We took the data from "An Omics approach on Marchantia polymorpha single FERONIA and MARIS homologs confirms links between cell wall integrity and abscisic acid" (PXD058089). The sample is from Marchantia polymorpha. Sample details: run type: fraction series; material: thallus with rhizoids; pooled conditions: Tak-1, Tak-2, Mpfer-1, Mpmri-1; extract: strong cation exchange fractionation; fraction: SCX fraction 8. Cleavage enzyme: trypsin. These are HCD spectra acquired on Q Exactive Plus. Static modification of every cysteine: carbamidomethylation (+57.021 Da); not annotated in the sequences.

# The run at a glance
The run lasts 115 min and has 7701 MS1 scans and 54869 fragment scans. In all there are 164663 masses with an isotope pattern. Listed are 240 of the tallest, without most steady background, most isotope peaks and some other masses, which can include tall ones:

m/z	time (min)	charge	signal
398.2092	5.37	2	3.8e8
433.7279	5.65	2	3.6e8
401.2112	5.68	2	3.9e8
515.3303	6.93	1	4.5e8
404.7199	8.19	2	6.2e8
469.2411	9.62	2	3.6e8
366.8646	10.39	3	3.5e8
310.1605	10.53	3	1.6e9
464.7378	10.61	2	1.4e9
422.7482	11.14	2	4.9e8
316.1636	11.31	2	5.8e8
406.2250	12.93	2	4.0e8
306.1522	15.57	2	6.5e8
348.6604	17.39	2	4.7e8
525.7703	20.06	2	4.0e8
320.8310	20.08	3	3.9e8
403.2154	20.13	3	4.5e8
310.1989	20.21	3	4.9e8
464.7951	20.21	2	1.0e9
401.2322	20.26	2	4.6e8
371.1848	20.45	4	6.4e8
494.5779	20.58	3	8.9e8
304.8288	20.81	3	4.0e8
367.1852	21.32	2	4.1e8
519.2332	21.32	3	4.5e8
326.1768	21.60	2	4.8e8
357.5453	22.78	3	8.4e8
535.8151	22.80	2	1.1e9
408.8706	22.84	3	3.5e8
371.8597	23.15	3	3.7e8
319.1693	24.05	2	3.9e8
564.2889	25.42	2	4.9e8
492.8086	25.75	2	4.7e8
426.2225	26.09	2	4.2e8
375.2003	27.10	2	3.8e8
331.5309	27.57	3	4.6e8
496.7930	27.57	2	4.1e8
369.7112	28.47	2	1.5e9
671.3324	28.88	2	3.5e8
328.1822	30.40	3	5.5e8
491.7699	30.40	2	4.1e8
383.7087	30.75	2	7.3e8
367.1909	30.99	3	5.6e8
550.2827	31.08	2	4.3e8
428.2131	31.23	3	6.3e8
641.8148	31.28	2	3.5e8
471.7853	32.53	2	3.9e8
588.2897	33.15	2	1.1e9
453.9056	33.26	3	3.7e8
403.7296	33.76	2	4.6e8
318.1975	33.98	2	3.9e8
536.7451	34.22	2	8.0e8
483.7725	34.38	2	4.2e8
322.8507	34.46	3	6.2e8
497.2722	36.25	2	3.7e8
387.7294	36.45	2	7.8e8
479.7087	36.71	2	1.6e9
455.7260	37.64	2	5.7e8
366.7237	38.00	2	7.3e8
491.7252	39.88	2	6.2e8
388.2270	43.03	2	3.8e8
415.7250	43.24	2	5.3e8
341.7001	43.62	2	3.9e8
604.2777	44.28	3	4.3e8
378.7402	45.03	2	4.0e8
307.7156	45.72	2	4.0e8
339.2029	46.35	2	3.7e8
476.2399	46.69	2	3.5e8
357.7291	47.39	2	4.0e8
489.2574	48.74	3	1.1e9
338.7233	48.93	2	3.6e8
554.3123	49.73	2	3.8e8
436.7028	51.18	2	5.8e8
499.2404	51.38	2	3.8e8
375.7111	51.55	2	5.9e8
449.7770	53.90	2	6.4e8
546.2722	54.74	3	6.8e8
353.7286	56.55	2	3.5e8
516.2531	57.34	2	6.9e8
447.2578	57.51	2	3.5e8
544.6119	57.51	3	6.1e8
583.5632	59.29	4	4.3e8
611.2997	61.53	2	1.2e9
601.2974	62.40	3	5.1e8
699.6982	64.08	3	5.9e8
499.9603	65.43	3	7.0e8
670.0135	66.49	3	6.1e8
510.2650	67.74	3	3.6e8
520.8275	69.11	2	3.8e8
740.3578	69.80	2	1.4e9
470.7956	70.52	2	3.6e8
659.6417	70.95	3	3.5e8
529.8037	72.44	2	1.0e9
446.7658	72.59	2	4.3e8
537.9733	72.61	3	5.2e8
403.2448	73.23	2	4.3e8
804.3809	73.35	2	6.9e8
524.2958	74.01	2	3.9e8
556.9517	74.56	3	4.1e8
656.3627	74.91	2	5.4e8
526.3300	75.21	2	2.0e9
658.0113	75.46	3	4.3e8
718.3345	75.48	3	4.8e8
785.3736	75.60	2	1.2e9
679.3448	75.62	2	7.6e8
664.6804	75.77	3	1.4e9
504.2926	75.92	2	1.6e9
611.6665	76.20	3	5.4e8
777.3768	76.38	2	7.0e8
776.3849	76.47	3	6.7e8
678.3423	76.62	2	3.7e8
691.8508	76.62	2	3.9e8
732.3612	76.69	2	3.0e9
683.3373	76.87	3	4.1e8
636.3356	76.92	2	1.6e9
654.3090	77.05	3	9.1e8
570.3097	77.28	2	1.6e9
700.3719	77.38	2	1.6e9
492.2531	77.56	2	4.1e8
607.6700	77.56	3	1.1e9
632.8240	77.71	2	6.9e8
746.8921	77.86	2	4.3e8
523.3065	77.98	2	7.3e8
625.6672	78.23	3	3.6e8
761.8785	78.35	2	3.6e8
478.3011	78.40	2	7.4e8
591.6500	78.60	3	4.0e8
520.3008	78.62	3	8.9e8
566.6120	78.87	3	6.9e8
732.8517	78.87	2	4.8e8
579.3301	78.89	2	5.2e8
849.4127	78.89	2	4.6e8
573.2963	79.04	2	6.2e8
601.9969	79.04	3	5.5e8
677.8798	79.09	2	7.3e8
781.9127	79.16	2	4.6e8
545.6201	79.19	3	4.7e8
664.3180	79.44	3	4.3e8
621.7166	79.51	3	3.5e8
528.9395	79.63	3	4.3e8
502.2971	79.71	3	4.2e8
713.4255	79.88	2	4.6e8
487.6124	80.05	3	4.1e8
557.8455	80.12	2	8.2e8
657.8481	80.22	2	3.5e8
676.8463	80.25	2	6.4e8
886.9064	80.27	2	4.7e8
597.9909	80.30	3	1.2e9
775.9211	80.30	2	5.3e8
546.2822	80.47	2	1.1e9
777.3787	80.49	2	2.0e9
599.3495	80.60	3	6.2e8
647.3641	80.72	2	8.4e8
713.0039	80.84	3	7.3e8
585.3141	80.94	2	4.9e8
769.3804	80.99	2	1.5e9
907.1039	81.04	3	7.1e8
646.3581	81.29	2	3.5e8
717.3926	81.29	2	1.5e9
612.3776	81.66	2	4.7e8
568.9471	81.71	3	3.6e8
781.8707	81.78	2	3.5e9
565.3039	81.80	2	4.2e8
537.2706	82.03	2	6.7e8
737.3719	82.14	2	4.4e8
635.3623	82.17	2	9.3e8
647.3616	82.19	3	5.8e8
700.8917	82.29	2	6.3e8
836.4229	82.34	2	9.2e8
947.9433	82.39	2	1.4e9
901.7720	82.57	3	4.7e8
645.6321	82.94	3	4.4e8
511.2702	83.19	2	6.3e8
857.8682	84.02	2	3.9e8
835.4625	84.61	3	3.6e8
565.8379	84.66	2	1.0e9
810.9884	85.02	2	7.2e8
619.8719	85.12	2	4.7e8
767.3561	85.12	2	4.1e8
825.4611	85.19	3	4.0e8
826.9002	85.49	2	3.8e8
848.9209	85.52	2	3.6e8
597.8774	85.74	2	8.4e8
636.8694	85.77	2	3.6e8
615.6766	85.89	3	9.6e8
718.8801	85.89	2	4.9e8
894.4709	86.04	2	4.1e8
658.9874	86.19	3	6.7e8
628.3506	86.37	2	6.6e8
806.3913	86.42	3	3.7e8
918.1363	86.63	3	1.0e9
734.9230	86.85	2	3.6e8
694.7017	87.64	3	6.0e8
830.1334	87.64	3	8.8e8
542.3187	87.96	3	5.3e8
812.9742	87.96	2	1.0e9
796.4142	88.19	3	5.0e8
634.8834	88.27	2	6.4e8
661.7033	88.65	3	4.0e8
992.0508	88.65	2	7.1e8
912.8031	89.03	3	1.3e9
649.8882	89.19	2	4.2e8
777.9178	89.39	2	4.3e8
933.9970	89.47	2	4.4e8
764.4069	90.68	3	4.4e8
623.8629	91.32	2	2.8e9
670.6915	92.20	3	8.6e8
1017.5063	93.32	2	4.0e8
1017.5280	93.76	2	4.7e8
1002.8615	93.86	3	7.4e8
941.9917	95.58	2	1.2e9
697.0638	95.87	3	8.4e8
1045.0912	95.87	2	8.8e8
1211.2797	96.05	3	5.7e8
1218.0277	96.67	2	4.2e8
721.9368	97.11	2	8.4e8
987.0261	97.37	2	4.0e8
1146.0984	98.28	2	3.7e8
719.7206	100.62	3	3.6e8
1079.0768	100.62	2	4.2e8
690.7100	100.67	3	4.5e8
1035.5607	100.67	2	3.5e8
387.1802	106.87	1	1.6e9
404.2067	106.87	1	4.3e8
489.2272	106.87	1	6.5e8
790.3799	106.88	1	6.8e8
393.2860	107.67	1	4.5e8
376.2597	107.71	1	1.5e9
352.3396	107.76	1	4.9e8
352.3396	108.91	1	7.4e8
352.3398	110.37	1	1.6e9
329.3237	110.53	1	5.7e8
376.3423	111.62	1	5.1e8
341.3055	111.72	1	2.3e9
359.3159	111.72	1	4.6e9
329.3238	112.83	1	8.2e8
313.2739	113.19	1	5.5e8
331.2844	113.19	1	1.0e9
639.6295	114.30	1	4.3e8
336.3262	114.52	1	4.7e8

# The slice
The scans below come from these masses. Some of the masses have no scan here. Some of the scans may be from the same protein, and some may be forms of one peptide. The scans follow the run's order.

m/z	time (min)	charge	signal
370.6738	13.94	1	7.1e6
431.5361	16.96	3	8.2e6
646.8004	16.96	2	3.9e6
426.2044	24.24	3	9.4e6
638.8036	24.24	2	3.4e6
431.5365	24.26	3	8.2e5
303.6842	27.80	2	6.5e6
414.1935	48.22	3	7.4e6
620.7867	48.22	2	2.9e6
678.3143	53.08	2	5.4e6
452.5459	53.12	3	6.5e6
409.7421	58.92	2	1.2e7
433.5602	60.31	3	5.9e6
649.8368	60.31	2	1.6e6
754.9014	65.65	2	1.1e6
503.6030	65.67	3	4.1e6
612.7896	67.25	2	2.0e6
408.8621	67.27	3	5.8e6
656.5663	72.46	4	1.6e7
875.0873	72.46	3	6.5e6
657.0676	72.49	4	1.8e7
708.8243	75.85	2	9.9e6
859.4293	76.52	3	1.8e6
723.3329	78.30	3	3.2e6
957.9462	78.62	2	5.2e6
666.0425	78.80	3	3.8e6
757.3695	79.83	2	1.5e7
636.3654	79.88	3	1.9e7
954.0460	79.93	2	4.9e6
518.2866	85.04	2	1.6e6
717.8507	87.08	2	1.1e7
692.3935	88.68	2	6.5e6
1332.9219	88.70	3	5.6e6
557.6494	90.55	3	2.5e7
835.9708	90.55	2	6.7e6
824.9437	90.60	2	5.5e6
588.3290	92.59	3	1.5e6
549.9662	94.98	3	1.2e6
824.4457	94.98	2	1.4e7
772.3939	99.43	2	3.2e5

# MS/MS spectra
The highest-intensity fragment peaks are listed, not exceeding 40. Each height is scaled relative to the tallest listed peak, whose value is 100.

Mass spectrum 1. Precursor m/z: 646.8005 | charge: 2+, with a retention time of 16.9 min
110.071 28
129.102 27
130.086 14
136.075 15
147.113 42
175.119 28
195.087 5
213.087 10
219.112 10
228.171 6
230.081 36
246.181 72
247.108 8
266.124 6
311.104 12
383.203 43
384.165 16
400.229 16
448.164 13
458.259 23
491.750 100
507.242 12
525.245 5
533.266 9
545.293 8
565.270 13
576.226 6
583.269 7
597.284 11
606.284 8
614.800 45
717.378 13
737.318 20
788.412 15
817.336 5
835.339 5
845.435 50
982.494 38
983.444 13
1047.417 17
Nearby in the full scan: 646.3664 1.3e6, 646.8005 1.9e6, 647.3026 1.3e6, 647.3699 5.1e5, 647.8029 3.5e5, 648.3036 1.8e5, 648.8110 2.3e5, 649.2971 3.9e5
Peptide candidates:
- YM[Oxidation]HGAATSPDVK - secure, 99%
Protein: Xylose isomerase (MARPO_0030s0071, A0A2R6X8B0)
Ions assigned: 147.113 [y1]; 246.181 [y2]; 458.259 [y4]; 545.293 [y5]; 717.378 [y7]; 788.412 [y8]; 845.435 [y9]; 982.494 [y10]; 491.750 [y10++]; 565.270 [y11++]; 311.104 [b2]; 448.164 [b3]; 576.226 [b5]; 835.339 [b8]; 1047.417 [b10]; 129.102 [y1-H2O]; 130.086 [y1-NH3]; 228.171 [y2-H2O]; 533.266 [y11-CH4SO++]; 247.108 [b2-CH4SO]; 384.165 [b3-CH4SO]; 817.336 [b8-H2O]; 614.800 [prec-CH4SO++]; 195.087 [HG internal]; 213.087 [PD internal]; 266.124 [HGA internal]; 110.071 [immonium H]; 136.075 [immonium Y]

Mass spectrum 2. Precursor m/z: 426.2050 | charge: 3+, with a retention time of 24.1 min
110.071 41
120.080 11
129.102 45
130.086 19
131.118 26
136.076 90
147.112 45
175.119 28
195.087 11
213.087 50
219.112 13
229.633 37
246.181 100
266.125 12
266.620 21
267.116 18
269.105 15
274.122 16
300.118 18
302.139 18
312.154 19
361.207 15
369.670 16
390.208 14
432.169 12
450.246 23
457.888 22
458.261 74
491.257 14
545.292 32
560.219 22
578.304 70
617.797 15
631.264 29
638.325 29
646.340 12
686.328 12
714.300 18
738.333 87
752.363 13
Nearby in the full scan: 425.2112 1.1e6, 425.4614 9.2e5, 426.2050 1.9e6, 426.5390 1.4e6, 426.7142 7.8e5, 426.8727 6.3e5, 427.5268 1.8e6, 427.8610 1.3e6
Compared with scan 1, the neutral mass is about 15.99 Da lighter. The peaks in common include scan 1's y1, y2, y4 and y5. Shifted by that mass: that scan's b3 to 432.169.
Peptide candidates:
- YMHGAATSPDVK - secure, 99%
Protein: Xylose isomerase (MARPO_0030s0071, A0A2R6X8B0)
Ions assigned: 147.112 [y1]; 246.181 [y2]; 361.207 [y3]; 458.261 [y4]; 229.633 [y4++]; 545.292 [y5]; 646.340 [y6]; 432.169 [b3]; 631.264 [b6]; 129.102 [y1-H2O]; 130.086 [y1-NH3]; 714.300 [b7-H2O]; 267.116 [a2]; 195.087 [HG internal]; 213.087 [PD internal]; 266.125 [HGA internal]; 269.105 [MH internal]; 300.118 [SPD internal]; 312.154 [PDV internal]; 110.071 [immonium H]; 136.076 [immonium Y]
Probable co-eluting peptide: VNFTSQR (2+), giving 175.119 [y1]; 390.208 [y3]; 491.257 [y4]; 638.325 [y5]; 752.363 [y6]

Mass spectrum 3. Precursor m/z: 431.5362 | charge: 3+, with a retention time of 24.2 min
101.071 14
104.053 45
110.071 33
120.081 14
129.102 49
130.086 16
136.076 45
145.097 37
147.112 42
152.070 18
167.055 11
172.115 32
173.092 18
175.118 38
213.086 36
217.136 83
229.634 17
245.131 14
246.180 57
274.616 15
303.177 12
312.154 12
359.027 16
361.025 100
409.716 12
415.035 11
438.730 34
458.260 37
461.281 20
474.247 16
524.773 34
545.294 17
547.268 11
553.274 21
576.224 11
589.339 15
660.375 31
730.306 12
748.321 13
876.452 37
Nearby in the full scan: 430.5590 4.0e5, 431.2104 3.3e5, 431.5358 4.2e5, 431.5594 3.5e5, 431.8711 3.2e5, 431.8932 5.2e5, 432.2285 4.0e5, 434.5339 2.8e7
The same neutral mass as scan 1, in a different charge state, but 7 min later. Shared peaks include scan 1's b5, y1, y2, y4 and y5.
Peptide candidates:
- YM[Oxidation]HGAATSPDVK - probable, 90%
Protein: Xylose isomerase (MARPO_0030s0071, A0A2R6X8B0)
Ions assigned: 147.112 [y1]; 246.180 [y2]; 458.260 [y4]; 229.634 [y4++]; 545.294 [y5]; 576.224 [b5]; 129.102 [y1-H2O]; 130.086 [y1-NH3]; 730.306 [b7-H2O]; 312.154 [PDV internal]; 104.053 [immonium M]; 110.071 [immonium H]; 136.076 [immonium Y]
Probable co-eluting peptide: MLTASEAQSAKR (3+), giving 175.118 [y1]; 245.131 [b2]; 461.281 [y4]; 589.339 [y5]; 660.375 [y6]; 876.452 [y8]

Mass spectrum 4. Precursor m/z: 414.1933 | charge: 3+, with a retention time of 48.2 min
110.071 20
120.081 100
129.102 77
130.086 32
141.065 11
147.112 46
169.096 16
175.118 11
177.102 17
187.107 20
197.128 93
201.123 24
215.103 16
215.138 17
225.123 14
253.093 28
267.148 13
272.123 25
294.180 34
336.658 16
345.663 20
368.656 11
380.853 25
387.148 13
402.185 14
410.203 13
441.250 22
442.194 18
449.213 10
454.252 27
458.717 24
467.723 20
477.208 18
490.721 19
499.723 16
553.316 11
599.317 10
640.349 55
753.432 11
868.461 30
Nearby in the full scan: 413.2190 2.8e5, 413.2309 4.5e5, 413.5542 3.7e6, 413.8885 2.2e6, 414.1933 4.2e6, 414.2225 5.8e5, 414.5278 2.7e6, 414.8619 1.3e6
Peptide candidates:
- ELDHM[Oxidation]GTFFK - secure, 99%
Protein: Xylose isomerase (MARPO_0030s0071, A0A2R6X8B0)
Ions assigned: 147.112 [y1]; 294.180 [y2]; 441.250 [y3]; 599.317 [y5]; 499.723 [y8++]; 129.102 [y1-H2O]; 130.086 [y1-NH3]; 467.723 [y8-CH4SO++]; 490.721 [y8-H2O++]; 225.123 [b2-H2O]; 477.208 [b4-H2O]; 215.138 [a2]; 110.071 [immonium H]; 120.081 [immonium F]
Probable co-eluting peptide: VDGVDISVAHAR (3+), giving 175.118 [y1]; 215.103 [b2]; 272.123 [b3]; 454.252 [y4]; 553.316 [y5]; 640.349 [y6]; 753.432 [y7]; 868.461 [y8]

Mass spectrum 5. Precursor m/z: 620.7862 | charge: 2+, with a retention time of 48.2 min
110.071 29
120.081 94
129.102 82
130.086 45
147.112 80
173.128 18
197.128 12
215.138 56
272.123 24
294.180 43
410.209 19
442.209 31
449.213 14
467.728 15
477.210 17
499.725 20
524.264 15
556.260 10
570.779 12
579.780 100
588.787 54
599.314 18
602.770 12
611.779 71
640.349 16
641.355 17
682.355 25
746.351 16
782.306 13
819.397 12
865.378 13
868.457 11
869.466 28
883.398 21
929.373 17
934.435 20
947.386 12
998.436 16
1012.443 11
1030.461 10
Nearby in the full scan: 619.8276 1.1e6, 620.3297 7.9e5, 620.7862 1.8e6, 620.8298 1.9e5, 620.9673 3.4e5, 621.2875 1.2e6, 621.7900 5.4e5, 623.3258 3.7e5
The same neutral mass as scan 4, in a different charge state and at about the same time. The peaks in common include that scan's y1, y2, y5 and y8++.
Peptide candidates:
- ELDHM[Oxidation]GTFFK - secure, 99%
Protein: Xylose isomerase (MARPO_0030s0071, A0A2R6X8B0)
Ions assigned: 147.112 [y1]; 294.180 [y2]; 599.314 [y5]; 746.351 [y6]; 883.398 [y7]; 442.209 [y7++]; 998.436 [y8]; 499.725 [y8++]; 556.260 [y9++]; 947.386 [b8]; 129.102 [y1-H2O]; 130.086 [y1-NH3]; 682.355 [y6-CH4SO]; 410.209 [y7-CH4SO++]; 934.435 [y8-CH4SO]; 524.264 [y9-CH4SO++]; 477.210 [b4-H2O]; 782.306 [b7-H2O]; 929.373 [b8-H2O]; 1030.461 [b9-CH4SO]; 215.138 [a2]; 588.787 [prec-CH4SO++]; 611.779 [prec-H2O++]; 110.071 [immonium H]; 120.081 [immonium F]

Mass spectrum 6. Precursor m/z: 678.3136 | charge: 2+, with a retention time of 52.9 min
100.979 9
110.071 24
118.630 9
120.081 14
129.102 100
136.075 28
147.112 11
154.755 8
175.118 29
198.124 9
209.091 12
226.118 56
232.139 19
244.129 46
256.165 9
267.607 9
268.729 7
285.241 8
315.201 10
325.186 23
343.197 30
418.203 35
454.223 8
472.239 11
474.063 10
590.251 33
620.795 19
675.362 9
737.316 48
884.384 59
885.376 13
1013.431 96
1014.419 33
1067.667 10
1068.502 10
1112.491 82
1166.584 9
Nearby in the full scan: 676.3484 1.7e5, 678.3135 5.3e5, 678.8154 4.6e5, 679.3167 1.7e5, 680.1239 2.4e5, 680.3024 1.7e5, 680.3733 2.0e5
Peptide candidates:
- DKVEFFGDGEGR - secure, 99%
Protein: NmrA-like domain-containing protein (AXG93_1487s1260, A0A176WN54)
Ions assigned: 175.118 [y1]; 232.139 [y2]; 418.203 [y4]; 590.251 [y6]; 737.316 [y7]; 884.384 [y8]; 1013.431 [y9]; 1112.491 [y10]; 620.795 [y11++]; 244.129 [b2]; 343.197 [b3]; 472.239 [b4]; 226.118 [b2-H2O]; 325.186 [b3-H2O]; 454.223 [b4-H2O]; 315.201 [a3]; 120.081 [immonium F]

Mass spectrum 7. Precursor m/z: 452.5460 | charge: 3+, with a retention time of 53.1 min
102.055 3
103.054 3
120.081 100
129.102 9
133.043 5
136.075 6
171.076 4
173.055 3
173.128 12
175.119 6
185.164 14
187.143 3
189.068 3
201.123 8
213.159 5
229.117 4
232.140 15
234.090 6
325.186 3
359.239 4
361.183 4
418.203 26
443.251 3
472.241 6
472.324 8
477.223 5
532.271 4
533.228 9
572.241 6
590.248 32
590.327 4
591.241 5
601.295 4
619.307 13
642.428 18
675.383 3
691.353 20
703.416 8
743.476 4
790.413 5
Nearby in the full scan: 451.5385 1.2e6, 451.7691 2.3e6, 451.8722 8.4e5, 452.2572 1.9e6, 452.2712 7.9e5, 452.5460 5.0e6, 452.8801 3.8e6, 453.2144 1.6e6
Same neutral mass as scan 6, in a different charge state and at about the same time. The peaks in common include scan 6's b4, y1, y2, y4 and y6.
Peptide candidates:
- DKVEFFGDGEGR - secure, 99%
Protein: NmrA-like domain-containing protein (AXG93_1487s1260, A0A176WN54)
Ions assigned: 175.119 [y1]; 232.140 [y2]; 361.183 [y3]; 418.203 [y4]; 533.228 [y5]; 590.248 [y6]; 472.241 [b4]; 619.307 [b5]; 572.241 [y6-H2O]; 325.186 [b3-H2O]; 601.295 [b5-H2O]; 173.055 [GD internal]; 201.123 [VE-CO internal]; 229.117 [VE internal]; 102.055 [immonium E]; 120.081 [immonium F]

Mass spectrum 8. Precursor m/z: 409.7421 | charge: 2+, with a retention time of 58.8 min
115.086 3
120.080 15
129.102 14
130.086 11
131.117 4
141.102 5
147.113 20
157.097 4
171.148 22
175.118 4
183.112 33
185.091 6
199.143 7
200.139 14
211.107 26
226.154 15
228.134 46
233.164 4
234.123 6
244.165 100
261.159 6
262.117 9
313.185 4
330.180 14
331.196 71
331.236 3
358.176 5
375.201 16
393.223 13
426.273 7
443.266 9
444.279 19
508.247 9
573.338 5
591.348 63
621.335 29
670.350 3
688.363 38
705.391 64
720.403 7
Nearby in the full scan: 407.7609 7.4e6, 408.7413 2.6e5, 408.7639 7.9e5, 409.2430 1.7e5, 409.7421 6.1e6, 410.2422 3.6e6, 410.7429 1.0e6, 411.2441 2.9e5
Peptide candidates:
- LNFLSPK - secure, 99%
Protein: NmrA-like domain-containing protein (AXG93_1487s1260, A0A176WN54)
Ions assigned: 147.113 [y1]; 244.165 [y2]; 331.196 [y3]; 444.279 [y4]; 591.348 [y5]; 705.391 [y6]; 228.134 [b2]; 375.201 [b3]; 129.102 [y1-H2O]; 130.086 [y1-NH3]; 226.154 [y2-H2O]; 313.185 [y3-H2O]; 426.273 [y4-H2O]; 573.338 [y5-H2O]; 688.363 [y6-NH3]; 211.107 [b2-NH3]; 358.176 [b3-NH3]; 200.139 [a2]; 157.097 [SP-CO internal]; 185.091 [SP internal]; 233.164 [FL-CO internal]; 234.123 [NF-CO internal]; 261.159 [FL internal]; 262.117 [NF internal]; 120.080 [immonium F]

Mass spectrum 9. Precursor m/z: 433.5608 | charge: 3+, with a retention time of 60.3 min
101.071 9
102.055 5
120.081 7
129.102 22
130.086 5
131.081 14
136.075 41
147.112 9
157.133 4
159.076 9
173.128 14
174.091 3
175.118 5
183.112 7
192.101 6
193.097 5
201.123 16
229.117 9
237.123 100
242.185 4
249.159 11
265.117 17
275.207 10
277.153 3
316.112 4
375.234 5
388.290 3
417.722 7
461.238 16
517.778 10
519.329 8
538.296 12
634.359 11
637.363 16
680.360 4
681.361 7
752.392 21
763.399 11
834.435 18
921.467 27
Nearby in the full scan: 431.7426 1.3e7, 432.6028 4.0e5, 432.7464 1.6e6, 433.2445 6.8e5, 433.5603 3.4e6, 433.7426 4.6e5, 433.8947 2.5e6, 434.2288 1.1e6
Peptide candidates:
- TYLSAEDMLKK - secure, 99%
Protein: NmrA-like domain-containing protein (AXG93_1487s1260, A0A176WN54)
Ions assigned: 147.112 [y1]; 275.207 [y2]; 388.290 [y3]; 519.329 [y4]; 634.359 [y5]; 763.399 [y6]; 834.435 [y7]; 417.722 [y7++]; 921.467 [y8]; 461.238 [y8++]; 517.778 [y9++]; 265.117 [b2]; 129.102 [y1-H2O]; 130.086 [y1-NH3]; 237.123 [a2]; 131.081 [SA-CO internal]; 159.076 [SA internal]; 173.128 [LS-CO internal]; 183.112 [LS-H2O internal]; 201.123 [LS internal]; 242.185 [LK internal]; 249.159 [YL-CO internal]; 277.153 [YL internal]; 316.112 [AED internal]; 102.055 [immonium E]; 136.075 [immonium Y]

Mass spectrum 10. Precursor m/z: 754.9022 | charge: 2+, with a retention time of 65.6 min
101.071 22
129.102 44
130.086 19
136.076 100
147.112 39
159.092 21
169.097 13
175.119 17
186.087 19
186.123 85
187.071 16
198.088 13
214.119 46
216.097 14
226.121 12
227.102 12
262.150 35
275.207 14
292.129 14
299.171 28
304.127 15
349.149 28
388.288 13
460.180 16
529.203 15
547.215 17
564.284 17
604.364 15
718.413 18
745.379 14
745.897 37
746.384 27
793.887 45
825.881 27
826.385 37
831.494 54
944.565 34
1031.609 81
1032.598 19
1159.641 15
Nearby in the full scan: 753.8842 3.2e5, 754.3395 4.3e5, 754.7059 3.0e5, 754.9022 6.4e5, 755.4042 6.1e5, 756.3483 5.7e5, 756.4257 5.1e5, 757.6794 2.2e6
Peptide candidates:
- EGYQSLLNTDLKK - secure, 99%
Protein: Xylose isomerase (MARPO_0030s0071, A0A2R6X8B0)
Ions assigned: 147.112 [y1]; 275.207 [y2]; 388.288 [y3]; 604.364 [y5]; 718.413 [y6]; 831.494 [y7]; 944.565 [y8]; 1031.609 [y9]; 187.071 [b2]; 129.102 [y1-H2O]; 130.086 [y1-NH3]; 460.180 [b4-H2O]; 547.215 [b5-H2O]; 745.897 [prec-H2O++]; 746.384 [prec-NH3++]; 198.088 [QS-H2O internal]; 216.097 [QS internal]; 292.129 [YQ internal]; 349.149 [GYQ internal]; 101.071 [immonium Q]; 136.076 [immonium Y]

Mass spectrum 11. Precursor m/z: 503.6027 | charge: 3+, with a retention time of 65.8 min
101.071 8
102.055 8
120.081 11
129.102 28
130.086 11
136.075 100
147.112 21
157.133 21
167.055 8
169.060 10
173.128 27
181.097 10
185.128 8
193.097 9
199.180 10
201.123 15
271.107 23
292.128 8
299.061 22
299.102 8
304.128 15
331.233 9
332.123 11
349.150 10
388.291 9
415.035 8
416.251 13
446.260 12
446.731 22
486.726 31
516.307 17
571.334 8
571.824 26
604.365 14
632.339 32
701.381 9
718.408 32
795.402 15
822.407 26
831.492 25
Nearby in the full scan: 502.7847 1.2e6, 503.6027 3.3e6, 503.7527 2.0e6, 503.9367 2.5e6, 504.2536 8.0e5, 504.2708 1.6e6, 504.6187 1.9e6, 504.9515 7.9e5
The same neutral mass as scan 10, in a different charge state and at about the same time. Shared peaks include that scan's y1, y3, y5, y6 and y7.
Peptide candidates:
- EGYQSLLNTDLKK - secure, 99%
Protein: Xylose isomerase (MARPO_0030s0071, A0A2R6X8B0)
Ions assigned: 147.112 [y1]; 388.291 [y3]; 604.365 [y5]; 718.408 [y6]; 831.492 [y7]; 416.251 [y7++]; 516.307 [y9++]; 129.102 [y1-H2O]; 130.086 [y1-NH3]; 701.381 [y6-NH3]; 571.334 [y10-H2O++]; 571.824 [y10-NH3++]; 169.060 [b2-H2O]; 332.123 [b3-H2O]; 102.055 [a1]; 173.128 [SL-CO internal]; 201.123 [SL internal]; 292.128 [YQ internal]; 349.150 [GYQ internal]; 101.071 [immonium Q]; 136.075 [immonium Y]
Probable co-eluting peptide: NPYWDLAK (2+), giving 331.233 [y3]; 446.260 [y4]; 632.339 [y5]; 795.402 [y6]

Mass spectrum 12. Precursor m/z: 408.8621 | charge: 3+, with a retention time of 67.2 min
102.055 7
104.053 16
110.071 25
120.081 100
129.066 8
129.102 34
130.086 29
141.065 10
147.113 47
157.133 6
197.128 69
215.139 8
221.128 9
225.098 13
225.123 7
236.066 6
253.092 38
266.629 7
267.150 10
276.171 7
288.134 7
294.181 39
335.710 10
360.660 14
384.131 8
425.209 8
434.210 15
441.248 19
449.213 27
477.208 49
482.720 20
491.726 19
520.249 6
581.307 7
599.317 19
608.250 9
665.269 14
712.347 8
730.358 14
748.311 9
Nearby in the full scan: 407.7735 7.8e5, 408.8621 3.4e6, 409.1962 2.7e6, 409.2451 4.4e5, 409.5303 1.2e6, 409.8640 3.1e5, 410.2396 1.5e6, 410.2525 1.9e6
Compared with scan 5, the neutral mass is about 15.99 Da lighter. Recurring here: scan 5's y1, y2 and y5. Shifted by that mass, divided by the ion's charge: that scan's y6 to 730.358, y7++ to 434.210, y8++ to 491.726.
Peptide candidates:
- ELDHMGTFFK - secure, 99%
Protein: Xylose isomerase (MARPO_0030s0071, A0A2R6X8B0)
Ions assigned: 147.113 [y1]; 294.181 [y2]; 441.248 [y3]; 221.128 [y3++]; 599.317 [y5]; 730.358 [y6]; 434.210 [y7++]; 491.726 [y8++]; 129.102 [y1-H2O]; 130.086 [y1-NH3]; 276.171 [y2-H2O]; 581.307 [y5-H2O]; 712.347 [y6-H2O]; 425.209 [y7-H2O++]; 482.720 [y8-H2O++]; 225.123 [b2-H2O]; 477.208 [b4-H2O]; 608.250 [b5-H2O]; 665.269 [b6-H2O]; 102.055 [a1]; 215.139 [a2]; 225.098 [DH-CO internal]; 253.092 [DH internal]; 384.131 [DHM internal]; 104.053 [immonium M]; 110.071 [immonium H]; 120.081 [immonium F]

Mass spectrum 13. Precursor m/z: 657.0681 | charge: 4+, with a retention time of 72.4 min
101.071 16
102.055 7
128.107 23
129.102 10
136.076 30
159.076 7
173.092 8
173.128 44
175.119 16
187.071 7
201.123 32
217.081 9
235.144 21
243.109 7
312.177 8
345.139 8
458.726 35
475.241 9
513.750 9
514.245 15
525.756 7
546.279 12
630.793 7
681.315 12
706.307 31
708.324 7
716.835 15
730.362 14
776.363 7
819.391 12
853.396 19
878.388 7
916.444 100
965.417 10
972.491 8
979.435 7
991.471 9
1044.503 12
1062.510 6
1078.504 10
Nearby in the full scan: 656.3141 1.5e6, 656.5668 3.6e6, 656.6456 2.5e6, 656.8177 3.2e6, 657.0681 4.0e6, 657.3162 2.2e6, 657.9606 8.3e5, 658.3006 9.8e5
Peptide candidates:
- VTGEGDDKYLIATSEQPLCAYHR isolated at M+2 - secure, 99%
Protein: serine--tRNA ligase (AXG93_1842s1150, A0A176WFL7)
Ions assigned: 175.119 [y1]; 312.177 [y2]; 475.241 [y3]; 546.279 [y4]; 706.307 [y5]; 819.391 [y6]; 916.444 [y7]; 458.726 [y7++]; 1044.503 [y8]; 630.793 [y10++]; 681.315 [y11++]; 716.835 [y12++]; 201.123 [b2]; 965.417 [b9]; 1078.504 [b10]; 514.245 [y8-NH3++]; 708.324 [y12-NH3++]; 173.128 [a2]; 159.076 [TG internal]; 173.092 [AT internal]; 187.071 [GE internal]; 217.081 [SE internal]; 345.139 [SEQ internal]; 101.071 [immonium Q]; 102.055 [immonium E]; 136.076 [immonium Y]

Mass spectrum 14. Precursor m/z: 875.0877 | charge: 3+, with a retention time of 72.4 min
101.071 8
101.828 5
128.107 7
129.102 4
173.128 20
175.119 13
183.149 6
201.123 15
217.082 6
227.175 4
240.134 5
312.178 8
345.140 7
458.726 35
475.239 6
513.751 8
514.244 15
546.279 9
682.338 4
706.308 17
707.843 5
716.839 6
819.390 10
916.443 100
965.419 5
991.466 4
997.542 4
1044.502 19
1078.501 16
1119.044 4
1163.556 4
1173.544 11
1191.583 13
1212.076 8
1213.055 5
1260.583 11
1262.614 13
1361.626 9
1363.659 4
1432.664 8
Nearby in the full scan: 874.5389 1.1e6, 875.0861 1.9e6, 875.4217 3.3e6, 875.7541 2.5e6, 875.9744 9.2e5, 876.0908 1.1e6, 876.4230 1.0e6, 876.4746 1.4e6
Peptide candidates:
- VTGEGDDKYLIATSEQPLCAYHR - secure, 99%
Protein: serine--tRNA ligase (AXG93_1842s1150, A0A176WFL7)
Ions assigned: 175.119 [y1]; 312.178 [y2]; 475.239 [y3]; 546.279 [y4]; 706.308 [y5]; 819.390 [y6]; 916.443 [y7]; 458.726 [y7++]; 1044.502 [y8]; 1173.544 [y9]; 1260.583 [y10]; 1361.626 [y11]; 1432.664 [y12]; 716.839 [y12++]; 1119.044 [y19++]; 1212.076 [y21++]; 201.123 [b2]; 965.419 [b9]; 1078.501 [b10]; 1191.583 [b11]; 1262.614 [b12]; 1363.659 [b13]; 682.338 [b13++]; 345.140 [y5-NH3++]; 514.244 [y8-NH3++]; 240.134 [b3-H2O]; 173.128 [a2]; 217.082 [SE internal]; 227.175 [LI internal]; 101.071 [immonium Q]

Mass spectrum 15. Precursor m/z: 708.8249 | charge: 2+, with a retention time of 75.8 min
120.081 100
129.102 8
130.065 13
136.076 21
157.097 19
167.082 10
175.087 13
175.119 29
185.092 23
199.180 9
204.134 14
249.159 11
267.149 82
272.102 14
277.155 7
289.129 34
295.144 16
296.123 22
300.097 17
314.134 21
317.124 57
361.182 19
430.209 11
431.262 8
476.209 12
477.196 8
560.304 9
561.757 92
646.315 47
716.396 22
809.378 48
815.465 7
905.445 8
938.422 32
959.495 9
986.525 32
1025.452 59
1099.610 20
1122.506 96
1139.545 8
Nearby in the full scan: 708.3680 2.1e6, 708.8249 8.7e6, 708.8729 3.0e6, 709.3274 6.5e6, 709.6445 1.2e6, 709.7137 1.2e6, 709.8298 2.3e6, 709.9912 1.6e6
Peptide candidates:
- FFPSEYGLDADR - secure, 99%
Protein: NmrA-like domain-containing protein (AXG93_1487s1260, A0A176WN54)
Ions assigned: 175.119 [y1]; 361.182 [y3]; 476.209 [y4]; 646.315 [y6]; 809.378 [y7]; 938.422 [y8]; 1025.452 [y9]; 1122.506 [y10]; 561.757 [y10++]; 295.144 [b2]; 267.149 [a2]; 157.097 [PS-CO internal]; 167.082 [PS-H2O internal]; 185.092 [PS internal]; 296.123 [PSE-H2O internal]; 314.134 [PSE internal]; 477.196 [PSEY internal]; 120.081 [immonium F]; 136.076 [immonium Y]

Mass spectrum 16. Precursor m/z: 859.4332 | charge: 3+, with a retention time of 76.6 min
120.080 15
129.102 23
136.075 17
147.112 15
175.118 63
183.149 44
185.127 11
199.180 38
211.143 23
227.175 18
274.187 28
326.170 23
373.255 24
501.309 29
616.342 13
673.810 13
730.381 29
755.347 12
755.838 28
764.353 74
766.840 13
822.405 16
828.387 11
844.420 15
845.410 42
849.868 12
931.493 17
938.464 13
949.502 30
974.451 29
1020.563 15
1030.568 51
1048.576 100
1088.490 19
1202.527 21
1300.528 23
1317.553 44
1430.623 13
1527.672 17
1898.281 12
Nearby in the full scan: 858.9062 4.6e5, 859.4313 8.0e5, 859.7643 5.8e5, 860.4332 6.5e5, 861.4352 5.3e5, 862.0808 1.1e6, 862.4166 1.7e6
Peptide candidates:
- LIGNLVHDSVPIDNNEDNN[Deamidated]QVVR isolated at M+1 - probable, 85%
Protein: serine--tRNA ligase (AXG93_1842s1150, A0A176WFL7)
Ions assigned: 175.118 [y1]; 274.187 [y2]; 373.255 [y3]; 501.309 [y4]; 616.342 [y5]; 730.381 [y6]; 845.410 [y7]; 974.451 [y8]; 1088.490 [y9]; 1202.527 [y10]; 1317.553 [y11]; 764.353 [y13++]; 227.175 [b2]; 949.502 [b9]; 1048.576 [b10]; 828.387 [y7-NH3]; 1300.528 [y11-NH3]; 755.347 [y13-H2O++]; 755.838 [y13-NH3++]; 931.493 [b9-H2O]; 1030.568 [b10-H2O]; 199.180 [a2]; 183.149 [PI-CO internal]; 211.143 [PI internal]; 326.170 [PID internal]

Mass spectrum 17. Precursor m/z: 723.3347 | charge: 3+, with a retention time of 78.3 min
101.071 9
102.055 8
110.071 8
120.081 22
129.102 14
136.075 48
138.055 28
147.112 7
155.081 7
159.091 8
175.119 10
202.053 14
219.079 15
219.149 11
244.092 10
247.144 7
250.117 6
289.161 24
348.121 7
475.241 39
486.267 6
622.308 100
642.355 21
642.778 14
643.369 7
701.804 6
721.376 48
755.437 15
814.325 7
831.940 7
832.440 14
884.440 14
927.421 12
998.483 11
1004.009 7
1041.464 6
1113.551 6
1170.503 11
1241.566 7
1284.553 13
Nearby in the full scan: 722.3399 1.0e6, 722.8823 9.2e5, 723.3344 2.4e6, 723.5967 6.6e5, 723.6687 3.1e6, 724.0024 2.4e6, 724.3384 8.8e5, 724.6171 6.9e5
Peptide candidates:
- AM[Oxidation]EVTHELGGENYVFWGGR - secure, 99%
Protein: Xylose isomerase (MARPO_0030s0071, A0A2R6X8B0)
Ions assigned: 175.119 [y1]; 289.161 [y3]; 475.241 [y4]; 622.308 [y5]; 721.376 [y6]; 884.440 [y7]; 998.483 [y8]; 1241.566 [y11]; 219.079 [b2]; 348.121 [b3]; 927.421 [b8]; 1041.464 [b10]; 1170.503 [b11]; 1284.553 [b12]; 642.778 [b12++]; 155.081 [b2-CH4SO]; 219.149 [VF-CO internal]; 244.092 [EN internal]; 247.144 [VF internal]; 102.055 [immonium E]; 110.071 [immonium H]; 120.081 [immonium F]; 136.075 [immonium Y]; 159.091 [immonium W]

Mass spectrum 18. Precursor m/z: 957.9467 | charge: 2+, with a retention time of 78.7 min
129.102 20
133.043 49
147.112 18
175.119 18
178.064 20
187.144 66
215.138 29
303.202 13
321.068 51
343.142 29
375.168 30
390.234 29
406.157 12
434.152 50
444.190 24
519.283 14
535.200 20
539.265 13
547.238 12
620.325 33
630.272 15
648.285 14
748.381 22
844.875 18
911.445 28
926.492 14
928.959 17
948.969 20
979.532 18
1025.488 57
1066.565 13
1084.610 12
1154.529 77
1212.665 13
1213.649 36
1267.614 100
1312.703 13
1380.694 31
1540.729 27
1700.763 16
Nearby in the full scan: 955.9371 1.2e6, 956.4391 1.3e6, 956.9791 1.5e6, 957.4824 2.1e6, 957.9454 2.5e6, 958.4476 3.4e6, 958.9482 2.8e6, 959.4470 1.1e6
Peptide candidates:
- TICCILENYQTESGVK - secure, 99%
Protein: serine--tRNA ligase (AXG93_1842s1150, A0A176WFL7)
Ions assigned: 147.112 [y1]; 303.202 [y3]; 390.234 [y4]; 620.325 [y6]; 748.381 [y7]; 911.445 [y8]; 1025.488 [y9]; 1154.529 [y10]; 1267.614 [y11]; 1380.694 [y12]; 1540.729 [y13]; 1700.763 [y14]; 215.138 [b2]; 375.168 [b3]; 535.200 [b4]; 648.285 [b5]; 129.102 [y1-H2O]; 630.272 [b5-H2O]; 187.144 [a2]; 321.068 [CC internal]; 434.152 [ICC internal]; 547.238 [ICCI internal]; 133.043 [immonium C(cam)]

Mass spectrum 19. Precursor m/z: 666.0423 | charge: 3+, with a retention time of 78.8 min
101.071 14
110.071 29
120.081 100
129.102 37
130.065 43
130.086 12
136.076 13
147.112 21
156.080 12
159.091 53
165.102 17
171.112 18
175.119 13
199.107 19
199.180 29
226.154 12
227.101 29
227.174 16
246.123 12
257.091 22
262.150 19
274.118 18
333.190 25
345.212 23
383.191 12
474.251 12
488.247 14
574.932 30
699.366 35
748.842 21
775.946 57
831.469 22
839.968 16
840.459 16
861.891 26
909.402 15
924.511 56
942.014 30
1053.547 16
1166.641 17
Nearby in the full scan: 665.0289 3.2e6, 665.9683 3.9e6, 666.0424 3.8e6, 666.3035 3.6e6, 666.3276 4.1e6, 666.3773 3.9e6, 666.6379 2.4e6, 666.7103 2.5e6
Peptide candidates:
- IGFQGTLLLEPKPQEPTK - secure, 99%
Protein: Xylose isomerase (MARPO_0030s0071, A0A2R6X8B0)
Ions assigned: 147.112 [y1]; 345.212 [y3]; 474.251 [y4]; 699.366 [y6]; 924.511 [y8]; 1053.547 [y9]; 1166.641 [y10]; 775.946 [y14++]; 839.968 [y15++]; 942.014 [y17++]; 171.112 [b2]; 129.102 [y1-H2O]; 130.086 [y1-NH3]; 199.107 [PT internal]; 199.180 [LL-CO internal]; 226.154 [PK internal]; 227.101 [EP internal]; 227.174 [LL internal]; 101.071 [immonium Q]; 120.081 [immonium F]

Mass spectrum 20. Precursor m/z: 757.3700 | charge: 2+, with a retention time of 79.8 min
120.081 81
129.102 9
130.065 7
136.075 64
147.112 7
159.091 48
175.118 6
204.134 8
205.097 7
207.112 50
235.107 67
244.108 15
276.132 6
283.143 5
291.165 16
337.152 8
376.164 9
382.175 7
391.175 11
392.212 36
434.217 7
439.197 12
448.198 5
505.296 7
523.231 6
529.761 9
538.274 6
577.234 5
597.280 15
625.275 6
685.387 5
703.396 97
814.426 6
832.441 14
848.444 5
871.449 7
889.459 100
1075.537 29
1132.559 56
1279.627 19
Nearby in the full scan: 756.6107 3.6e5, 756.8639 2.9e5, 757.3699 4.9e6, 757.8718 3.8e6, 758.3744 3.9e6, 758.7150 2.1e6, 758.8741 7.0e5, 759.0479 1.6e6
Peptide candidates:
- YAFGWGEPTITSGK - secure, 99%
Protein: Xylose isomerase (MARPO_0030s0071, A0A2R6X8B0)
Ions assigned: 147.112 [y1]; 204.134 [y2]; 291.165 [y3]; 392.212 [y4]; 505.296 [y5]; 703.396 [y7]; 832.441 [y8]; 889.459 [y9]; 1075.537 [y10]; 538.274 [y10++]; 1132.559 [y11]; 1279.627 [y12]; 235.107 [b2]; 382.175 [b3]; 439.197 [b4]; 625.275 [b5]; 129.102 [y1-H2O]; 685.387 [y7-H2O]; 814.426 [y8-H2O]; 871.449 [y9-H2O]; 529.761 [y10-NH3++]; 207.112 [a2]; 597.280 [a5]; 205.097 [FG internal]; 244.108 [GW internal]; 276.132 [AFG internal]; 391.175 [FGW internal]; 448.198 [FGWG internal]; 120.081 [immonium F]; 136.075 [immonium Y]; 159.091 [immonium W]

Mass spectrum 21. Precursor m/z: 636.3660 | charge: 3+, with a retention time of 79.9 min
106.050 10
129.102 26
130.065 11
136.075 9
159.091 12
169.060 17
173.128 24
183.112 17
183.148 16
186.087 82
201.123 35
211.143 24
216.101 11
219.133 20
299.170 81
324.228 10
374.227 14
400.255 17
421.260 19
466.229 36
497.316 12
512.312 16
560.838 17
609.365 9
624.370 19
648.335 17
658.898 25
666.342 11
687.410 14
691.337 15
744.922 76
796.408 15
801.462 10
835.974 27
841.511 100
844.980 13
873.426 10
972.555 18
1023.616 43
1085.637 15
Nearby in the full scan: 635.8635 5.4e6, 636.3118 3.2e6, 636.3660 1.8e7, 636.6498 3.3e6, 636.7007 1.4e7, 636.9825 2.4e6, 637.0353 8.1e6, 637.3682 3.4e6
Peptide candidates:
- KASLPKPTSLPPVGDISLS - secure, 99%
Protein: serine--tRNA ligase (AXG93_1842s1150, A0A176WFL7)
Ions assigned: 106.050 [y1]; 219.133 [y2]; 400.255 [b4]; 1023.616 [b10]; 512.312 [b10++]; 560.838 [b11++]; 609.365 [b12++]; 658.898 [b13++]; 687.410 [b14++]; 744.922 [b15++]; 801.462 [b16++]; 844.980 [b17++]; 201.123 [y2-H2O]; 183.112 [b2-NH3]; 835.974 [b17-H2O++]; 466.229 [PPVGD internal]; 624.370 [PKPTSL internal]

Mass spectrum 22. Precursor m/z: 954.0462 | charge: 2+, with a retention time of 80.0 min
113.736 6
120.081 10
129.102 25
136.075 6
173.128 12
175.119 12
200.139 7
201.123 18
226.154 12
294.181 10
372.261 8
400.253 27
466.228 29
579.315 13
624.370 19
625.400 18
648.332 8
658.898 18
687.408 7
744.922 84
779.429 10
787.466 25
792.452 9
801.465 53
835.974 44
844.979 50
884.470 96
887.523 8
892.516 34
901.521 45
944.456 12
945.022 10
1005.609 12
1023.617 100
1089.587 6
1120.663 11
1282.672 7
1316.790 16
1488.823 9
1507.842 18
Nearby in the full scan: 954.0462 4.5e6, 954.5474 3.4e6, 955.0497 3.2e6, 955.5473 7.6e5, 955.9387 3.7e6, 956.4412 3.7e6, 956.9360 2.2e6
Same neutral mass as scan 21, at another charge and at about the same time. Recurring here: that scan's b4, b10, b13++, b14++, b15++, b16++ and b17++.
Peptide candidates:
- KASLPKPTSLPPVGDISLS - secure, 99%
Protein: serine--tRNA ligase (AXG93_1842s1150, A0A176WFL7)
Ions assigned: 884.470 [y9]; 1282.672 [y13]; 1507.842 [y15]; 200.139 [b2]; 400.253 [b4]; 625.400 [b6]; 1023.617 [b10]; 1120.663 [b11]; 1316.790 [b13]; 658.898 [b13++]; 687.408 [b14++]; 1488.823 [b15]; 744.922 [b15++]; 801.465 [b16++]; 844.979 [b17++]; 901.521 [b18++]; 201.123 [y2-H2O]; 892.516 [b9-H2O]; 1005.609 [b10-H2O]; 792.452 [b16-H2O++]; 835.974 [b17-H2O++]; 372.261 [a4]; 226.154 [PK internal]; 294.181 [PPV internal]; 466.228 [PPVGD internal]; 579.315 [PPVGDI internal]; 624.370 [PKPTSL internal]

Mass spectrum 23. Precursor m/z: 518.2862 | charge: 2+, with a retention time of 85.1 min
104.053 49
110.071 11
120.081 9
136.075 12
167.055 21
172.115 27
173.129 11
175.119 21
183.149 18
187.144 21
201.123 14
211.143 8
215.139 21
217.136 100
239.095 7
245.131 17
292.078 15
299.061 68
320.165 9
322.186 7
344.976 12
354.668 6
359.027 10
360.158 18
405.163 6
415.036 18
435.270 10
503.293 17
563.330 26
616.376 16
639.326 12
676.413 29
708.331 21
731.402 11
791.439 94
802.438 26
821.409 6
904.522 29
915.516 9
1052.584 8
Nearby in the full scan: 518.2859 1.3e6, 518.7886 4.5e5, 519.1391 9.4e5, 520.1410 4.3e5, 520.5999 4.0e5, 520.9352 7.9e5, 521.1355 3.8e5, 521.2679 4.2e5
Peptide candidates:
- MLDIQLFR - secure, 99%
Protein: serine--tRNA ligase (AXG93_1842s1150, A0A176WFL7)
Ions assigned: 175.119 [y1]; 322.186 [y2]; 435.270 [y3]; 563.330 [y4]; 676.413 [y5]; 791.439 [y6]; 904.522 [y7]; 245.131 [b2]; 360.158 [b3]; 217.136 [a2]; 104.053 [immonium M]; 120.081 [immonium F]

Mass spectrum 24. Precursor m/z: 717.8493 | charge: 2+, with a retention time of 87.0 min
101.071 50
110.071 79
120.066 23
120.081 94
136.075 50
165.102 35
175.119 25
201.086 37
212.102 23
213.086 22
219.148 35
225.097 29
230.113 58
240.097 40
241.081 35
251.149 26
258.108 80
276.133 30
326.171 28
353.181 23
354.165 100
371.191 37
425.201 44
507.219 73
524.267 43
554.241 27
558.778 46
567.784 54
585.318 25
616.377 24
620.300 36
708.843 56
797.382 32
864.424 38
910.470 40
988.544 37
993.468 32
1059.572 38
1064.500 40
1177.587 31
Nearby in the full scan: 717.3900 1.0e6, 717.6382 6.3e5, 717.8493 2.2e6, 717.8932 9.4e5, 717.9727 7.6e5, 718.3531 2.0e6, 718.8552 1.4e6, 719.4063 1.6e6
Peptide candidates:
- QELAEMILHSYT - secure, 99%
Protein: Xylose isomerase (MARPO_0030s0071, A0A2R6X8B0)
Ions assigned: 120.066 [y1]; 507.219 [y4]; 620.300 [y5]; 864.424 [y7]; 993.468 [y8]; 1064.500 [y9]; 1177.587 [y10]; 258.108 [b2]; 371.191 [b3]; 240.097 [b2-H2O]; 241.081 [b2-NH3]; 353.181 [b3-H2O]; 354.165 [b3-NH3]; 425.201 [b4-NH3]; 554.241 [b5-NH3]; 797.382 [b7-H2O]; 910.470 [b8-H2O]; 524.267 [b9-H2O++]; 567.784 [b10-H2O++]; 101.071 [a1]; 230.113 [a2]; 708.843 [prec-H2O++]; 201.086 [AE internal]; 225.097 [HS internal]; 251.149 [LH internal]; 110.071 [immonium H]; 136.075 [immonium Y]

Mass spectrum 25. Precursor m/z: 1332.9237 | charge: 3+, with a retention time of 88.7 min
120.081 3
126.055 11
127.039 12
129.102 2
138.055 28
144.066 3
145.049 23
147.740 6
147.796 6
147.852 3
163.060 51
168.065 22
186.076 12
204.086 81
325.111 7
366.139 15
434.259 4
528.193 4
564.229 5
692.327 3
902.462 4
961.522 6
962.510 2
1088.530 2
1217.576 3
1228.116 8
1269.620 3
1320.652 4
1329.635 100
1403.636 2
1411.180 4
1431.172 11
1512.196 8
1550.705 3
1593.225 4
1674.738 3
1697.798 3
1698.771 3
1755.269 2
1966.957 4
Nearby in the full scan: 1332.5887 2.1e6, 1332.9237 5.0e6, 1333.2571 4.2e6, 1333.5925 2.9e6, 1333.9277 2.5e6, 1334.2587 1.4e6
Peptide candidates:
- AESFEKPIWEGEFFPN[Glycan:HexNAc2Hex7]ISSIK isolated at M+1 - probable, 90%
Protein: Xylose isomerase (MARPO_0030s0071, A0A2R6X8B0)
Ions assigned: 434.259 [y4]; 564.229 [b5]; 692.327 [b6]; 902.462 [b8]; 1088.530 [b9]; 1217.576 [b10]; 1403.636 [b12]; 1550.705 [b13]; 1697.798 [b14]; 129.102 [y1-H2O]; 138.055 [oxonium HexNAc fragment]; 144.066 [oxonium HexNAc fragment]; 168.065 [oxonium HexNAc-2H2O]; 186.076 [oxonium HexNAc-H2O]; 204.086 [oxonium HexNAc]; 366.139 [oxonium HexHexNAc]; 528.193 [oxonium Hex2HexNAc]; 1228.116 [Y0++]; 1329.635 [Y1++]; 1431.172 [Y2++]; 1512.196 [Y3++]; 1593.225 [Y4++]; 120.081 [immonium F]

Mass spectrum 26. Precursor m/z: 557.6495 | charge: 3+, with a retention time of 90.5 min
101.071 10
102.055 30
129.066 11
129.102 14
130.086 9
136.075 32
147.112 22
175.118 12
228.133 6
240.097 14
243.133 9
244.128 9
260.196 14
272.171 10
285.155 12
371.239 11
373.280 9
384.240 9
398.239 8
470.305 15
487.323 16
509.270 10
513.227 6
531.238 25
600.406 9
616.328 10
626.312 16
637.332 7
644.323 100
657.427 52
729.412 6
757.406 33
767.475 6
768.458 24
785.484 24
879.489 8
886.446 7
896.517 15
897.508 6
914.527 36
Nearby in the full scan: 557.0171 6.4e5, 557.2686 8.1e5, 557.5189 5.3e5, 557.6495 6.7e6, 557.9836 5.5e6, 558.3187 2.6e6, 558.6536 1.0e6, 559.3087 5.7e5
Peptide candidates:
- KDASELIEQGLNLLK - secure, 99%
Protein: serine--tRNA ligase (AXG93_1842s1150, A0A176WFL7)
Ions assigned: 147.112 [y1]; 260.196 [y2]; 373.280 [y3]; 487.323 [y4]; 600.406 [y5]; 657.427 [y6]; 785.484 [y7]; 914.527 [y8]; 244.128 [b2]; 531.238 [b5]; 644.323 [b6]; 757.406 [b7]; 886.446 [b8]; 129.102 [y1-H2O]; 130.086 [y1-NH3]; 768.458 [y7-NH3]; 896.517 [y8-H2O]; 897.508 [y8-NH3]; 513.227 [b5-H2O]; 626.312 [b6-H2O]; 616.328 [a6]; 729.412 [a7]; 228.133 [LN internal]; 243.133 [EL internal]; 285.155 [GLN internal]; 398.239 [GLNL internal]; 101.071 [immonium Q]; 102.055 [immonium E]

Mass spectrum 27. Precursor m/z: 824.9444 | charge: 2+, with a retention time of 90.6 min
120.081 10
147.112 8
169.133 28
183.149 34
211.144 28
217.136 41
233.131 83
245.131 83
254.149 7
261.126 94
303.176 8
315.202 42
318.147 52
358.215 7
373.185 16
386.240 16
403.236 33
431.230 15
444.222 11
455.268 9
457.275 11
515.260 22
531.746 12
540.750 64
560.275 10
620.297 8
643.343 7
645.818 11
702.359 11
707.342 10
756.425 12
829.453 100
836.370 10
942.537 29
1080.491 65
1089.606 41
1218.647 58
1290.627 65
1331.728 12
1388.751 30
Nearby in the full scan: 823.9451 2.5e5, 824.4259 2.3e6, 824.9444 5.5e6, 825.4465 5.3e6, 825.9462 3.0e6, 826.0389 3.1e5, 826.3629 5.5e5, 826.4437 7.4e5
Peptide candidates:
- M[Oxidation]LGIEFLPFQAAPAK - secure, 99%
Protein: serine--tRNA ligase (AXG93_1842s1150, A0A176WFL7)
Ions assigned: 147.112 [y1]; 315.202 [y3]; 386.240 [y4]; 457.275 [y5]; 829.453 [y8]; 942.537 [y9]; 1089.606 [y10]; 1218.647 [y11]; 1331.728 [y12]; 1388.751 [y13]; 261.126 [b2]; 318.147 [b3]; 431.230 [b4]; 560.275 [b5]; 707.342 [b6]; 254.149 [b3-CH4SO]; 643.343 [b6-CH4SO]; 756.425 [b7-CH4SO]; 233.131 [a2]; 403.236 [a4]; 183.149 [LP-CO internal]; 211.144 [LP internal]; 373.185 [PFQ internal]; 444.222 [PFQA internal]; 515.260 [PFQAA internal]; 120.081 [immonium F]

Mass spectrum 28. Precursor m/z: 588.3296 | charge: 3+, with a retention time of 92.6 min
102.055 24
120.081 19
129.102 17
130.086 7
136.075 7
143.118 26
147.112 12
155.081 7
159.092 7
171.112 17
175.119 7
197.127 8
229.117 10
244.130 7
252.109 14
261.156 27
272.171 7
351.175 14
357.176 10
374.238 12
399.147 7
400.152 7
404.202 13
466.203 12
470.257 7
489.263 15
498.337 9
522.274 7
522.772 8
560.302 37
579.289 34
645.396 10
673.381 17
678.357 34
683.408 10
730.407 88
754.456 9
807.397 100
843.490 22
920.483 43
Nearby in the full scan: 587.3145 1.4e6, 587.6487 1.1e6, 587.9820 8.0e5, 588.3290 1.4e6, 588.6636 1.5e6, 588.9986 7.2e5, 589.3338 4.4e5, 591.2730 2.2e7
Peptide candidates:
- NHVDLVELLGIADLNK - secure, 99%
Protein: serine--tRNA ligase (AXG93_1842s1150, A0A176WFL7)
Ions assigned: 147.112 [y1]; 261.156 [y2]; 374.238 [y3]; 489.263 [y4]; 560.302 [y5]; 673.381 [y6]; 730.407 [y7]; 843.490 [y8]; 252.109 [b2]; 351.175 [b3]; 466.203 [b4]; 579.289 [b5]; 678.357 [b6]; 807.397 [b7]; 404.202 [b7++]; 920.483 [b8]; 129.102 [y1-H2O]; 130.086 [y1-NH3]; 244.130 [y2-NH3]; 143.118 [LG-CO internal]; 171.112 [LG internal]; 229.117 [DL internal]; 357.176 [GIAD internal]; 102.055 [immonium E]

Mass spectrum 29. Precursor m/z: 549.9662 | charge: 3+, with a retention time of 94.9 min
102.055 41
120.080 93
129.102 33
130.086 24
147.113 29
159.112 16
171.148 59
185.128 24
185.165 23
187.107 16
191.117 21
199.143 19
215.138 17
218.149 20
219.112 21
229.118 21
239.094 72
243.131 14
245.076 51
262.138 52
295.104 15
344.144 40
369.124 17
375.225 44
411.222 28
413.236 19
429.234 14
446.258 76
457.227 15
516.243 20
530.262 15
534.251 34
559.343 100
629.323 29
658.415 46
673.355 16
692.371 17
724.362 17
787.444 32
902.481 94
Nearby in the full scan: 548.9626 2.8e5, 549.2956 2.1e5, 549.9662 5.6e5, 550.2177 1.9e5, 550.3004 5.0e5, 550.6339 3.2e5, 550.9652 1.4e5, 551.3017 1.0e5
Peptide candidates:
- FASVELVDEVIALDK - secure, 99%
Protein: serine--tRNA ligase (AXG93_1842s1150, A0A176WFL7)
Ions assigned: 147.113 [y1]; 262.138 [y2]; 375.225 [y3]; 446.258 [y4]; 559.343 [y5]; 658.415 [y6]; 787.444 [y7]; 902.481 [y8]; 219.112 [b2]; 534.251 [b5]; 129.102 [y1-H2O]; 130.086 [y1-NH3]; 429.234 [y4-NH3]; 516.243 [b5-H2O]; 629.323 [b6-H2O]; 191.117 [a2]; 159.112 [SV-CO internal]; 185.128 [IA internal]; 187.107 [SV internal]; 215.138 [EL-CO internal]; 229.118 [VE internal]; 243.131 [EL internal]; 245.076 [DE internal]; 344.144 [VDE internal]; 413.236 [EVIA internal]; 457.227 [ELVD internal]; 102.055 [immonium E]; 120.080 [immonium F]

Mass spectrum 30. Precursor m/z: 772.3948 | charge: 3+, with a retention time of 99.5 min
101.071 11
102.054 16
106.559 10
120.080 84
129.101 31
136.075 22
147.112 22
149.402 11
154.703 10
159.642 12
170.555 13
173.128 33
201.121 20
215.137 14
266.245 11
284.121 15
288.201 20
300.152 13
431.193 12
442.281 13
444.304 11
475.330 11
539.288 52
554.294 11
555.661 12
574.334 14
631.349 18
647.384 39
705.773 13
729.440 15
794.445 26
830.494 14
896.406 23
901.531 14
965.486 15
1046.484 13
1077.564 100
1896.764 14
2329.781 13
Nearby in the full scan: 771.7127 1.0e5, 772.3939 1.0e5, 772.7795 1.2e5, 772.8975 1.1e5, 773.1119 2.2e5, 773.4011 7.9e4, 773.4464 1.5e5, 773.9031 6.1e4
Peptide candidates: no confident match

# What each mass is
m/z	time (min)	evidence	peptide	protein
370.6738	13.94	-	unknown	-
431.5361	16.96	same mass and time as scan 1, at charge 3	YM[Oxidation]HGAATSPDVK	Xylose isomerase (A0A2R6X8B0)
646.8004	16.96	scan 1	YM[Oxidation]HGAATSPDVK	Xylose isomerase (A0A2R6X8B0)
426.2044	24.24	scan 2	YMHGAATSPDVK	Xylose isomerase (A0A2R6X8B0)
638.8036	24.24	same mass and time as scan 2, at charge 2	YMHGAATSPDVK	Xylose isomerase (A0A2R6X8B0)
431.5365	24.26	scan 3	YM[Oxidation]HGAATSPDVK	Xylose isomerase (A0A2R6X8B0)
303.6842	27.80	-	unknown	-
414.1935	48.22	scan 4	ELDHM[Oxidation]GTFFK	Xylose isomerase (A0A2R6X8B0)
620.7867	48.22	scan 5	ELDHM[Oxidation]GTFFK	Xylose isomerase (A0A2R6X8B0)
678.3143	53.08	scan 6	DKVEFFGDGEGR	NmrA-like domain-containing protein (A0A176WN54)
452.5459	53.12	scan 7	DKVEFFGDGEGR	NmrA-like domain-containing protein (A0A176WN54)
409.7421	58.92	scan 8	LNFLSPK	NmrA-like domain-containing protein (A0A176WN54)
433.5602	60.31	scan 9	TYLSAEDMLKK	NmrA-like domain-containing protein (A0A176WN54)
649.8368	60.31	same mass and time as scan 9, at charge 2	TYLSAEDMLKK	NmrA-like domain-containing protein (A0A176WN54)
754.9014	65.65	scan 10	EGYQSLLNTDLKK	Xylose isomerase (A0A2R6X8B0)
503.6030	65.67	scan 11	EGYQSLLNTDLKK	Xylose isomerase (A0A2R6X8B0)
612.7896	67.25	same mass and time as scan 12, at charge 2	ELDHMGTFFK	Xylose isomerase (A0A2R6X8B0)
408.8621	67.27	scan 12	ELDHMGTFFK	Xylose isomerase (A0A2R6X8B0)
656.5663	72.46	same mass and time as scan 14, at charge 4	VTGEGDDKYLIATSEQPLCAYHR	serine--tRNA ligase (A0A176WFL7)
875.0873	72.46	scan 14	VTGEGDDKYLIATSEQPLCAYHR	serine--tRNA ligase (A0A176WFL7)
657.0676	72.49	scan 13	VTGEGDDKYLIATSEQPLCAYHR isolated at M+2	serine--tRNA ligase (A0A176WFL7)
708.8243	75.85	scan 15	FFPSEYGLDADR	NmrA-like domain-containing protein (A0A176WN54)
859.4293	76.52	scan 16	LIGNLVHDSVPIDNNEDNN[Deamidated]QVVR isolated at M+1	serine--tRNA ligase (A0A176WFL7)
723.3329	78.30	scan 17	AM[Oxidation]EVTHELGGENYVFWGGR	Xylose isomerase (A0A2R6X8B0)
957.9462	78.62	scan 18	TICCILENYQTESGVK	serine--tRNA ligase (A0A176WFL7)
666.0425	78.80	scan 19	IGFQGTLLLEPKPQEPTK	Xylose isomerase (A0A2R6X8B0)
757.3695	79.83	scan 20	YAFGWGEPTITSGK	Xylose isomerase (A0A2R6X8B0)
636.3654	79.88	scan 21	KASLPKPTSLPPVGDISLS	serine--tRNA ligase (A0A176WFL7)
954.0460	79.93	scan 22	KASLPKPTSLPPVGDISLS	serine--tRNA ligase (A0A176WFL7)
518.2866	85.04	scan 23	MLDIQLFR	serine--tRNA ligase (A0A176WFL7)
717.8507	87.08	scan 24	QELAEMILHSYT	Xylose isomerase (A0A2R6X8B0)
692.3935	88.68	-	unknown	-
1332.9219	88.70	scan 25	AESFEKPIWEGEFFPN[Glycan:HexNAc2Hex7]ISSIK isolated at M+1	Xylose isomerase (A0A2R6X8B0)
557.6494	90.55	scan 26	KDASELIEQGLNLLK	serine--tRNA ligase (A0A176WFL7)
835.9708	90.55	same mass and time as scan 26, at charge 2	KDASELIEQGLNLLK	serine--tRNA ligase (A0A176WFL7)
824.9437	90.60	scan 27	M[Oxidation]LGIEFLPFQAAPAK	serine--tRNA ligase (A0A176WFL7)
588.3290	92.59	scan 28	NHVDLVELLGIADLNK	serine--tRNA ligase (A0A176WFL7)
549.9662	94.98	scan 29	FASVELVDEVIALDK	serine--tRNA ligase (A0A176WFL7)
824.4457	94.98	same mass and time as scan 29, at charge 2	FASVELVDEVIALDK	serine--tRNA ligase (A0A176WFL7)
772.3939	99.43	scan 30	unknown	-

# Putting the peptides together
- Scans 1, 2, 3, 4, 5, 10, 11, 12, 17, 19, 20, 24 and 25: 8 peptides of Xylose isomerase (MARPO_0030s0071, A0A2R6X8B0). These scans cover residues 49-69, 207-218, 230-271, 280-297 and 468-493 of its 493 residues.
- Scans 6, 7, 8, 9 and 15: 4 peptides of NmrA-like domain-containing protein (AXG93_1487s1260, A0A176WN54). These scans cover residues 109-120, 175-186, 219-225 and 242-252 of its 314 residues.
- Scans 13, 14, 16, 18, 21, 22, 23, 26, 27, 28 and 29: 9 peptides of serine--tRNA ligase (AXG93_1842s1150, A0A176WFL7). These scans cover residues 1-8, 25-39, 70-84, 106-128, 143-158, 224-246, 401-416, 425-439 and 445-463 of its 463 residues.